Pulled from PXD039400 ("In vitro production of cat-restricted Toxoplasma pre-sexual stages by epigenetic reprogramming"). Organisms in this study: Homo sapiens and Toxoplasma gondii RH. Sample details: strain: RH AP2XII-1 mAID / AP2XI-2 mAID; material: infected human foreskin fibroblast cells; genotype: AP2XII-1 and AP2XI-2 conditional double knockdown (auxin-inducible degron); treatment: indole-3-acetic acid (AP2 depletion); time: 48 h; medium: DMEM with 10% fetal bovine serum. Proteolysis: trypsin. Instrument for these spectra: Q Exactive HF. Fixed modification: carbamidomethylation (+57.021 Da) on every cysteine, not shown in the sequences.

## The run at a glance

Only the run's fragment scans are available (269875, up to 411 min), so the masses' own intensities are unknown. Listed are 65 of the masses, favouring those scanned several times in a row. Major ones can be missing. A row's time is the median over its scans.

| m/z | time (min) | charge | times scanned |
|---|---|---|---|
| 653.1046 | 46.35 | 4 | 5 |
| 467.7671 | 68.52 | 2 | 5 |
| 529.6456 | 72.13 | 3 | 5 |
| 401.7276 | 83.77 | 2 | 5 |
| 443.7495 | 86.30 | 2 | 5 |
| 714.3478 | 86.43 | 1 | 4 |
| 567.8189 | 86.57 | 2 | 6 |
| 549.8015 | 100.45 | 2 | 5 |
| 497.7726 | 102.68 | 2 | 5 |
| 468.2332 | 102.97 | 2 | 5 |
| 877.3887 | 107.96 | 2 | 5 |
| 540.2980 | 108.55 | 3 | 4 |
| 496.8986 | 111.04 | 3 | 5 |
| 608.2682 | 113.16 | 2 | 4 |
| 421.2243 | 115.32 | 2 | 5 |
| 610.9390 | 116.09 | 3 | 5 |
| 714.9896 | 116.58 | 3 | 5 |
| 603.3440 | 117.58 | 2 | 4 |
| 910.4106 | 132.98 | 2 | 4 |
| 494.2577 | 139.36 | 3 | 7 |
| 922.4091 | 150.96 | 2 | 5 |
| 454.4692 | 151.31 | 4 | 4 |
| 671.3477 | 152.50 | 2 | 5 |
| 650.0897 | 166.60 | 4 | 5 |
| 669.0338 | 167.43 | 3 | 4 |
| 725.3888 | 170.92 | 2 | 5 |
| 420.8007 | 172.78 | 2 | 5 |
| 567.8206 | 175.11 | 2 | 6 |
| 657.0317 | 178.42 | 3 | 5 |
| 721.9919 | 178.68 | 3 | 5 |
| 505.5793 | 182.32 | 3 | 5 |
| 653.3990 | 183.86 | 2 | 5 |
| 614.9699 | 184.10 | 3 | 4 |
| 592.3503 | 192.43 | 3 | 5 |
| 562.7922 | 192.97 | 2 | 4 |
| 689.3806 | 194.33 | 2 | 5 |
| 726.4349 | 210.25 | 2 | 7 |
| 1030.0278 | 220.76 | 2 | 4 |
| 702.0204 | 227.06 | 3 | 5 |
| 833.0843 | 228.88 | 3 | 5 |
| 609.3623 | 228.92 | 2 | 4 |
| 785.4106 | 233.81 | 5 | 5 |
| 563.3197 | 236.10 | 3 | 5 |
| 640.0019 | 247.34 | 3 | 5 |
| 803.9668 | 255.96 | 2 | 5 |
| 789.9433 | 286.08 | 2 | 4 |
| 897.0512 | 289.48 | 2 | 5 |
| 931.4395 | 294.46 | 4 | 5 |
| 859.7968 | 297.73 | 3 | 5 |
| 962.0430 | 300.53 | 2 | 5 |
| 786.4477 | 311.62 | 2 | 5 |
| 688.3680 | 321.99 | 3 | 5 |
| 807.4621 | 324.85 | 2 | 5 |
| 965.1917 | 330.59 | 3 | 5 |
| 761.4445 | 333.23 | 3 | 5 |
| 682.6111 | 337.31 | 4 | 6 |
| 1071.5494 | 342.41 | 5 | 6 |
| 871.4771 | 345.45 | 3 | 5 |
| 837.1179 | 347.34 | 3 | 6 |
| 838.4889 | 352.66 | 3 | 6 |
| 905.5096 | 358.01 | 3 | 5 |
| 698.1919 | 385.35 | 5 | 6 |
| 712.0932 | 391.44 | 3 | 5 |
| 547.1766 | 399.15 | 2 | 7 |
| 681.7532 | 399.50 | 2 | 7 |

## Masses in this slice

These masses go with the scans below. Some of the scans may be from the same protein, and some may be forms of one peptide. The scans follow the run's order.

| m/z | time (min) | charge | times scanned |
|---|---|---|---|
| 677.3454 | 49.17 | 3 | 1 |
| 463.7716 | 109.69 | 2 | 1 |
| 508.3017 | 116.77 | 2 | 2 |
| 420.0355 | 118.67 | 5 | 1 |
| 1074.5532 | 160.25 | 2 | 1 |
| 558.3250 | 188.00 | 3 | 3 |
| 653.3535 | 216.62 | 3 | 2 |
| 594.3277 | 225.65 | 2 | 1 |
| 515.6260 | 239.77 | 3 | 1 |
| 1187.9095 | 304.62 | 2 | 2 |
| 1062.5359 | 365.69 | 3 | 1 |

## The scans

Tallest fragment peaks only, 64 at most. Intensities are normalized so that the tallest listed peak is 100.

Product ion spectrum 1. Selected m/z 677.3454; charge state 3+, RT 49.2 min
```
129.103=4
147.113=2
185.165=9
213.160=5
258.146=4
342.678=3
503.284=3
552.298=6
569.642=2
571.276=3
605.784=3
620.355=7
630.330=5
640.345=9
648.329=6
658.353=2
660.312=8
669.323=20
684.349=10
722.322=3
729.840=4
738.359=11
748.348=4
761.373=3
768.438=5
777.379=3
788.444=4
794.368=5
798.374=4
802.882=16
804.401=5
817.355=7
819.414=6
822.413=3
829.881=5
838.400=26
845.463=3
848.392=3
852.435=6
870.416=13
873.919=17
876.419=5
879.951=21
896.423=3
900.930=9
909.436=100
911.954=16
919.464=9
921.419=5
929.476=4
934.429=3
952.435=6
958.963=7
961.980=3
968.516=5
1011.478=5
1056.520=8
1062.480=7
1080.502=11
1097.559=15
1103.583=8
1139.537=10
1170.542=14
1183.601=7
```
Call: LVAAAEQEDARVESQQSAK (near certain)
Protein: Pantoate--beta-alanine ligase (BN1205_080570, A0A0F7V4N9, Toxoplasma gondii)
Annotated peaks:
y17++: 909.436
y15++: 838.400
y16++: 873.919
y14++: 802.882
y13++: 738.359
y17-NH3++: 900.930
a2+: 185.165
y10+: 1103.583
y18++: 958.963
y6+: 648.329
y10++: 552.298
b2+: 213.160
y14-NH3++: 794.368
y15-NH3++: 829.881
y1-H2O+: 129.103
y13-NH3++: 729.840
y7+: 777.379
y1+: 147.113

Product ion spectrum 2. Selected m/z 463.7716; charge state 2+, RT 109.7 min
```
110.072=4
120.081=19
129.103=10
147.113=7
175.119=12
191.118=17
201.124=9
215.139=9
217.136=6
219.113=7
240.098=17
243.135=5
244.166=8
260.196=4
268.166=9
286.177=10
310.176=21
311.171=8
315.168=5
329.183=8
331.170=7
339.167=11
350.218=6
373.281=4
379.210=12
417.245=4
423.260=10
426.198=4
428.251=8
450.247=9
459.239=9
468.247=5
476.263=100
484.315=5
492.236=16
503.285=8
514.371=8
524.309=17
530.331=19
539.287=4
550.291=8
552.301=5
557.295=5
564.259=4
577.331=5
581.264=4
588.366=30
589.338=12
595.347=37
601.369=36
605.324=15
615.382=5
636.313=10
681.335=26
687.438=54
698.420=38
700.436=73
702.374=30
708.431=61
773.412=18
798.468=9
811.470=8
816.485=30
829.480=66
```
Call: AFLATLYK (near certain)
Protein: Pantoate--beta-alanine ligase (BN1205_080570, A0A0F7V4N9, Toxoplasma gondii)
Annotated peaks:
y6+: 708.431
y5+: 595.347
y2+: 310.176
imm. F: 120.081
y4+: 524.309
a2+: 191.118
y3+: 423.260
y1-H2O+: 129.103
y7++: 428.251
y1+: 147.113
b2+: 219.113
y5-H2O+: 577.331

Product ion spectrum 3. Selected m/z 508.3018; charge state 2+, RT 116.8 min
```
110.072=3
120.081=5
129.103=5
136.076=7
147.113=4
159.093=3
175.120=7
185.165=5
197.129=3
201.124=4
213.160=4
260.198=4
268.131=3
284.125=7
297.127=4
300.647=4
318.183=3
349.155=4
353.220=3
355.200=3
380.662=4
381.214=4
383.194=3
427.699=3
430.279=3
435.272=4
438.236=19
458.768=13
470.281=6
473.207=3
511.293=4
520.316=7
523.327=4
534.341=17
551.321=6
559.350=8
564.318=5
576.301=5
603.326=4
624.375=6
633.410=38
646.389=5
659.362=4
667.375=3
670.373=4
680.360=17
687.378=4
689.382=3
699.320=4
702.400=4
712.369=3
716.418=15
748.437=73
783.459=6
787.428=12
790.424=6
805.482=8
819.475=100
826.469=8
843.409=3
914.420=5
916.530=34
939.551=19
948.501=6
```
Call: VPADVVFLR (near certain)
Protein: Phospholipid-transporting ATPase (TGVEG_224190, V4ZAL3, Toxoplasma gondii)
Annotated peaks:
y7+: 819.475
y6+: 748.437
y5+: 633.410
y8+: 916.530
y4+: 534.341
y8++: 458.768
y1+: 175.120
int PAD: 284.125
imm. F: 120.081
y3+: 435.272
a4+: 355.200
b4+: 383.194
b2+: 197.129

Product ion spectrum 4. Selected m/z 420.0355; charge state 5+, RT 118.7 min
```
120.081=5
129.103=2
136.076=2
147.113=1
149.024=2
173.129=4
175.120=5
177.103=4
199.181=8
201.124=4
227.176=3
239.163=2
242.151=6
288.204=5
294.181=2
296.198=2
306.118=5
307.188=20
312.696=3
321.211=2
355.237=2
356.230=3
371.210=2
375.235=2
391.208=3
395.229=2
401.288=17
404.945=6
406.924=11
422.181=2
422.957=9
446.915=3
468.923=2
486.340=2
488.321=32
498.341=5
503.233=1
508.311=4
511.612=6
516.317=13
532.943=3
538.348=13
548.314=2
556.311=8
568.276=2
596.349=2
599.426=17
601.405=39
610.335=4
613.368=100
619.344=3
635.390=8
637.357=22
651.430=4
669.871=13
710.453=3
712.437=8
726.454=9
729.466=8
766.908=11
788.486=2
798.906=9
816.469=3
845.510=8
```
Call: ISLVPTM[+15.9949]GGLHEGHLHLIR (near certain)
Protein: Pantoate--beta-alanine ligase (BN1205_080570, A0A0F7V4N9, Toxoplasma gondii)
Annotated peaks:
y3+: 401.288
y4+: 538.348
y12++: 669.871
y7+: 845.510
y9++: 556.311
y1+: 175.120
y2+: 288.204
a2+: 173.129
b2+: 201.124
y5+: 651.430
y12+++: 446.915
y6+: 788.486
b3-H2O+: 296.198
y9+++: 371.210

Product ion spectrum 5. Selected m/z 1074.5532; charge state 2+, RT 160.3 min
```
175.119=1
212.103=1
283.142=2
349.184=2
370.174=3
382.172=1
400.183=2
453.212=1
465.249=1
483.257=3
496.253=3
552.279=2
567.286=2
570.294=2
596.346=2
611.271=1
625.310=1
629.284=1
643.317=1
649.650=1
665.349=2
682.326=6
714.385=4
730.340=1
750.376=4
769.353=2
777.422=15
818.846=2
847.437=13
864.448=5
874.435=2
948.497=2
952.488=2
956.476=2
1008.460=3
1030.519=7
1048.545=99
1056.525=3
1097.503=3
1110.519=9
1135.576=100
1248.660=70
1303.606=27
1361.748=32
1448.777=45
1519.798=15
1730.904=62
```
Call: SAATSPNASLLSPSSPLAFSSR (near certain)
Protein: Pantoate--beta-alanine ligase (BN1205_080570, A0A0F7V4N9, Toxoplasma gondii)
Annotated peaks:
y11+: 1135.576
y10+: 1048.545
y12+: 1248.660
y17+: 1730.904
y14+: 1448.777
y13+: 1361.748
y7+: 777.422
y15+: 1519.798
y8-NH3+: 847.437
y10-H2O+: 1030.519
b8-H2O+: 682.326
y8+: 864.448
int SPNA: 370.174
y4+: 496.253
int PNASL: 483.257
y5+: 567.286
int PNA: 283.142
b9-H2O+: 769.353
int PNASLL: 596.346
b5-H2O+: 400.183
y3+: 349.184
b7+: 629.284
b3-H2O+: 212.103
b7-H2O+: 611.271
y1+: 175.119

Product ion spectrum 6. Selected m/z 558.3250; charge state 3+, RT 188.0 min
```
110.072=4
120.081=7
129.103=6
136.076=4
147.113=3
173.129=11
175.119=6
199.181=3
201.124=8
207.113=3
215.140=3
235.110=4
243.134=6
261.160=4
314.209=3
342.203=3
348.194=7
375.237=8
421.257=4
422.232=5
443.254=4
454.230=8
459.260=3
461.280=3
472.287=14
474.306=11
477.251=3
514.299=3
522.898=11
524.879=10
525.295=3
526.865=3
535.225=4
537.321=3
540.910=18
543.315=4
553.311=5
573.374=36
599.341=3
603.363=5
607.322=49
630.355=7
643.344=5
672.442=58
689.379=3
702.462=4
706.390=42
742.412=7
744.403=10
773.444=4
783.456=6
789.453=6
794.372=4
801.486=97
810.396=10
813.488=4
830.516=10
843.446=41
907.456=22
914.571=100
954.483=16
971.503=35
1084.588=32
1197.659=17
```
Call: KSFLLLQHVGEVFR (near certain)
Protein: Pantoate--beta-alanine ligase (BN1205_080570, A0A0F7V4N9, Toxoplasma gondii)
Annotated peaks:
y5+: 607.322
y6+: 706.390
y7+: 843.446
y8+: 971.503
y9+: 1084.588
y10+: 1197.659
y8-NH3+: 954.483
b7+: 830.516
int SFL: 348.194
imm. F: 120.081
y1+: 175.119
y7++: 422.232
imm. H: 110.072
b6+: 702.462
y3+: 421.257
b7-NH3+: 813.488
y8-H2O++: 477.251
y10++: 599.341
int SFLL: 461.280
b4-NH3+: 459.260
Likely interfering peptide: SLLEVVVLSR (2+), giving b2+ 201.124, b3+ 314.209, y3+ 375.237, b4+ 443.254, y4+ 474.306, y5+ 573.374, y6+ 672.442, y7+ 801.486, y8+ 914.571

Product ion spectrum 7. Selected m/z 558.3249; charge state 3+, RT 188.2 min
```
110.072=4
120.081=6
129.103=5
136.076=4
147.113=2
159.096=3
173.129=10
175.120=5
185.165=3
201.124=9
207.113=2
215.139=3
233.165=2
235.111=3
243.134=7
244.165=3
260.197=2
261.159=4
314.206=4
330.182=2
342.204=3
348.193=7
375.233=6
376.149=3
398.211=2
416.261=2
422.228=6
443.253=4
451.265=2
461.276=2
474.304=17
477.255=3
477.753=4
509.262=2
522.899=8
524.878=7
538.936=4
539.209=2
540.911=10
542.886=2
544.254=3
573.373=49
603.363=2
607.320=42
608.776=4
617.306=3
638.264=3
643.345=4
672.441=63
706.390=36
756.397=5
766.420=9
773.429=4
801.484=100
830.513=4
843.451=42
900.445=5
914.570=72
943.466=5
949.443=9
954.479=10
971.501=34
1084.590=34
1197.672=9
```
The same precursor as scan 6 and at about the same time. Shared peaks include scan 6's y1+, y5+, y6+, y7+, y7++, y8+, y9+ and y10+.
Call: KSFLLLQHVGEVFR (near certain)
Protein: Pantoate--beta-alanine ligase (BN1205_080570, A0A0F7V4N9, Toxoplasma gondii)
Annotated peaks:
y7+: 843.451
y5+: 607.320
y6+: 706.390
y8+: 971.501
y9+: 1084.590
y8-NH3+: 954.479
y10+: 1197.672
int SFL: 348.193
y7++: 422.228
imm. F: 120.081
y1+: 175.120
imm. H: 110.072
b7+: 830.513
y8-H2O++: 477.255
int SFLL: 461.276
int SFL-H2O: 330.182
Likely interfering peptide: SLLEVVVLSR (2+), giving b2+ 201.124, b3+ 314.206, y3+ 375.233, b4+ 443.253, y4+ 474.304, y5+ 573.373, y6+ 672.441, y7+ 801.484, y8+ 914.570

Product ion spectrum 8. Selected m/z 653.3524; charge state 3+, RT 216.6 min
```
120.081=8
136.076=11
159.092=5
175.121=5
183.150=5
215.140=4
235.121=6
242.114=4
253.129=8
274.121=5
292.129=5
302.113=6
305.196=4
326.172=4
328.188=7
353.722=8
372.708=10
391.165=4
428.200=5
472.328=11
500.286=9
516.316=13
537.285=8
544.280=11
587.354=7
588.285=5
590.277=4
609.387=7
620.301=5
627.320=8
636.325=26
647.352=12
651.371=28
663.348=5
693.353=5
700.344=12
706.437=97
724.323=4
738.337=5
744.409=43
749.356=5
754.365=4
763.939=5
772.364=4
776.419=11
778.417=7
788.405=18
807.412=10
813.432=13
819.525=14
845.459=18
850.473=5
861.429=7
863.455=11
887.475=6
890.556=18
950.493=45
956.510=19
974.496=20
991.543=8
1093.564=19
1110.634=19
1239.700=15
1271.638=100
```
Call: VDLVFIPSHSSLYPLDR (near certain)
Protein: Pantoate--beta-alanine ligase (BN1205_080570, A0A0F7V4N9, Toxoplasma gondii)
Annotated peaks:
y11+: 1271.638
y8+: 950.493
y11++: 636.325
y7-H2O+: 845.459
precursor-H2O+++: 647.352
y9++: 544.280
y6+: 776.419
y7+: 863.455
imm. Y: 136.076
y14-NH3++: 807.412
y4+: 500.286
imm. F: 120.081
y11-H2O++: 627.320
b3+: 328.188
b14++: 778.417
y1+: 175.121
y5+: 663.348
int PLD: 326.172

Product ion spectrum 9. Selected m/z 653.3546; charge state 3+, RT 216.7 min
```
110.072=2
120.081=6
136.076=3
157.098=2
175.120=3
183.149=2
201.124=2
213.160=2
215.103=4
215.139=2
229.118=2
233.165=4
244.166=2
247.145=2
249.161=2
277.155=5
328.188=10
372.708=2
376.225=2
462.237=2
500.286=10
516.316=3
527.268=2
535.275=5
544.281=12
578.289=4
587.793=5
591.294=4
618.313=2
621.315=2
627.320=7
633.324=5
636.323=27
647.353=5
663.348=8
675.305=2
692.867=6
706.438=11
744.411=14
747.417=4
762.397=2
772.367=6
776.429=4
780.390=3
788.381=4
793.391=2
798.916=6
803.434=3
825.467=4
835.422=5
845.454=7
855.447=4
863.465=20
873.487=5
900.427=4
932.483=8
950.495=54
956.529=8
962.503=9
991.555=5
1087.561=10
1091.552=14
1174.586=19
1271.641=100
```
Same precursor as scan 8 and at about the same time. Shared peaks include that scan's y4+, y5+, y6+, y7+, y8+, y9++, y11+ and y11++.
Call: VDLVFIPSHSSLYPLDR (near certain)
Protein: Pantoate--beta-alanine ligase (BN1205_080570, A0A0F7V4N9, Toxoplasma gondii)
Annotated peaks:
y11+: 1271.641
y8+: 950.495
y11++: 636.323
y7+: 863.465
y10+: 1174.586
y9++: 544.281
y4+: 500.286
y9+: 1087.561
b3+: 328.188
y5+: 663.348
y8-H2O+: 932.483
y7-H2O+: 845.454
y11-H2O++: 627.320
y12++: 692.867
imm. F: 120.081
int LY: 277.155
y9-H2O++: 535.275
y10++: 587.793
precursor-H2O+++: 647.353
y6+: 776.429
b2+: 215.103
y1+: 175.120
imm. Y: 136.076
int LY-CO: 249.161
int LV: 213.160
int VF: 247.145
imm. H: 110.072
int SL: 201.124
int DL: 229.118

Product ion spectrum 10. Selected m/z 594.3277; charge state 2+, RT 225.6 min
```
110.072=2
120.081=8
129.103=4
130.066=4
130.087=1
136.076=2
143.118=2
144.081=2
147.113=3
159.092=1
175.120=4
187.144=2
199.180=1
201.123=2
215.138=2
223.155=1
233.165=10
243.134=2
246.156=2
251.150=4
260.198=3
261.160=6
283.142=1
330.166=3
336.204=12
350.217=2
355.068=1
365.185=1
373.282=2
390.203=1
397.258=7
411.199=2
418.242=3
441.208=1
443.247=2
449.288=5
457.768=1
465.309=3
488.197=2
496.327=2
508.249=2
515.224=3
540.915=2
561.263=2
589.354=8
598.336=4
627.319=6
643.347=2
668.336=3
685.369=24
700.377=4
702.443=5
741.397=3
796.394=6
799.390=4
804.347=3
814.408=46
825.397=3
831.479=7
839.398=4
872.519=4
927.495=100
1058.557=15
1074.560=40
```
Call: IFLESYFLR (near certain)
Protein: Phospholipid-transporting ATPase (TGVEG_224190, V4ZAL3, Toxoplasma gondii)
Annotated peaks:
y7+: 927.495
y6+: 814.408
y8+: 1074.560
y5+: 685.369
a2+: 233.165
imm. F: 120.081
y6-H2O+: 796.394
b2+: 261.160
y1+: 175.120
y4+: 598.336
int LES: 330.166
y5-NH3+: 668.336
y3-NH3+: 418.242
int LE-CO: 215.138
imm. Y: 136.076
int LE: 243.134
int FLE: 390.203

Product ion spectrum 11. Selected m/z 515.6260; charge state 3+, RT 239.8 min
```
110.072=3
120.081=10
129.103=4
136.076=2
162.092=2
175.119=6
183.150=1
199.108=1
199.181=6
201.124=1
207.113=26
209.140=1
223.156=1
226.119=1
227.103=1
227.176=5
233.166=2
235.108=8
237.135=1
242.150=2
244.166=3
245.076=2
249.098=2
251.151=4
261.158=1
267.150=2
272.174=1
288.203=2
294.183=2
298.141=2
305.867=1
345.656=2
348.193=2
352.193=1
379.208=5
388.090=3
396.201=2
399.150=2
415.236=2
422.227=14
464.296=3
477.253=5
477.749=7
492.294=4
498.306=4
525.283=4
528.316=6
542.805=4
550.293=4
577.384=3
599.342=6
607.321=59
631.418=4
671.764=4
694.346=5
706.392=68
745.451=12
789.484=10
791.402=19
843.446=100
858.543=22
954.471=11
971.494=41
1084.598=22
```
Compared with scan 7, this peptide measures about 128.10 Da lighter. The peaks in common include that scan's y1+, y5+, y6+, y7+, y7++, y8+ and y9+.
Call: SFLLLQHVGEVFR (near certain)
Protein: Pantoate--beta-alanine ligase (BN1205_080570, A0A0F7V4N9, Toxoplasma gondii)
Annotated peaks:
y7+: 843.446
y6+: 706.392
y5+: 607.321
y8+: 971.494
a2+: 207.113
y9+: 1084.598
y7++: 422.227
y8-NH3+: 954.471
imm. F: 120.081
b2+: 235.108
y8-NH3++: 477.749
y1+: 175.119
int LL-CO: 199.181
y10++: 599.342
int LL: 227.176
y8-H2O++: 477.253
int LQH: 379.208
int LLQH: 492.294
y4+: 550.293
y9++: 542.805
imm. H: 110.072
b3+: 348.193
int FL-CO: 233.166
int LQ: 242.150
int HV-CO: 209.140
int HV: 237.135
int FL: 261.158

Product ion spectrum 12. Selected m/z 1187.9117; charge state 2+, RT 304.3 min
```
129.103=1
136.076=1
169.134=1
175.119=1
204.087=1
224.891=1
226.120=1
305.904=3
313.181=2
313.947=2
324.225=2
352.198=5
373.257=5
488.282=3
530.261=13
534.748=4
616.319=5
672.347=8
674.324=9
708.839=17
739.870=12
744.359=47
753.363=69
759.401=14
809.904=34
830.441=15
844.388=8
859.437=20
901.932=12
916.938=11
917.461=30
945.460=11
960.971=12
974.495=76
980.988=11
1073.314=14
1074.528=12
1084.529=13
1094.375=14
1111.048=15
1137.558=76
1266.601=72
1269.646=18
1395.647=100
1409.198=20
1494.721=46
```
Call: no peptide assigned

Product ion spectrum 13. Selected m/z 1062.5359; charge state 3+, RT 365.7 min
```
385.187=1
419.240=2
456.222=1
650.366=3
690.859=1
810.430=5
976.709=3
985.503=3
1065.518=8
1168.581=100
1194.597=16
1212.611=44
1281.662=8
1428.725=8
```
Call: HSLAQLGQETFPAFSAAFLPSSSPFFPFR picked at isotope +1 (very likely)
Protein: Pantoate--beta-alanine ligase (BN1205_080570, A0A0F7V4N9, Toxoplasma gondii)
Annotated peaks:
y10+: 1168.581
b11+: 1212.611
b11-H2O+: 1194.597
y12+: 1428.725
y11+: 1281.662
b10+: 1065.518
y6+: 810.430
b6+: 650.366
y3+: 419.240
b13++: 690.859

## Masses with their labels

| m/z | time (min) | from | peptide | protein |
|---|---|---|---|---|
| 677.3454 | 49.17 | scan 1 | LVAAAEQEDARVESQQSAK | Pantoate--beta-alanine ligase (A0A0F7V4N9) |
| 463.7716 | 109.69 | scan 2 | AFLATLYK | Pantoate--beta-alanine ligase (A0A0F7V4N9) |
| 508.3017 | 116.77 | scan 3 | VPADVVFLR | Phospholipid-transporting ATPase (V4ZAL3) |
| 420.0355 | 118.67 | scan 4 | ISLVPTM[+15.9949]GGLHEGHLHLIR | Pantoate--beta-alanine ligase (A0A0F7V4N9) |
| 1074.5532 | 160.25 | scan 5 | SAATSPNASLLSPSSPLAFSSR | Pantoate--beta-alanine ligase (A0A0F7V4N9) |
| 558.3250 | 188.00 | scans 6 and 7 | KSFLLLQHVGEVFR | Pantoate--beta-alanine ligase (A0A0F7V4N9) |
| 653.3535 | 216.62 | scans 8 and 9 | VDLVFIPSHSSLYPLDR | Pantoate--beta-alanine ligase (A0A0F7V4N9) |
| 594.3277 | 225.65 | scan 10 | IFLESYFLR | Phospholipid-transporting ATPase (V4ZAL3) |
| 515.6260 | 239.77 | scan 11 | SFLLLQHVGEVFR | Pantoate--beta-alanine ligase (A0A0F7V4N9) |
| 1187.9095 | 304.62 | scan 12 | unknown | - |
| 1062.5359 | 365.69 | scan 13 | HSLAQLGQETFPAFSAAFLPSSSPFFPFR picked at isotope +1 | Pantoate--beta-alanine ligase (A0A0F7V4N9) |

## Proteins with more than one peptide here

- Scans 1, 2, 4, 5, 6, 7, 8, 9, 11 and 13: 8 peptides of Pantoate--beta-alanine ligase (BN1205_080570, A0A0F7V4N9, Toxoplasma gondii). These scans cover residues 5-33, 92-113, 117-135, 180-196, 376-389, 586-604 and 713-720 of its 783 residues.
- Scans 3 and 10: 2 peptides of Phospholipid-transporting ATPase (TGVEG_224190, V4ZAL3, Toxoplasma gondii). These scans cover residues 309-317 and 627-635 of its 1260 residues.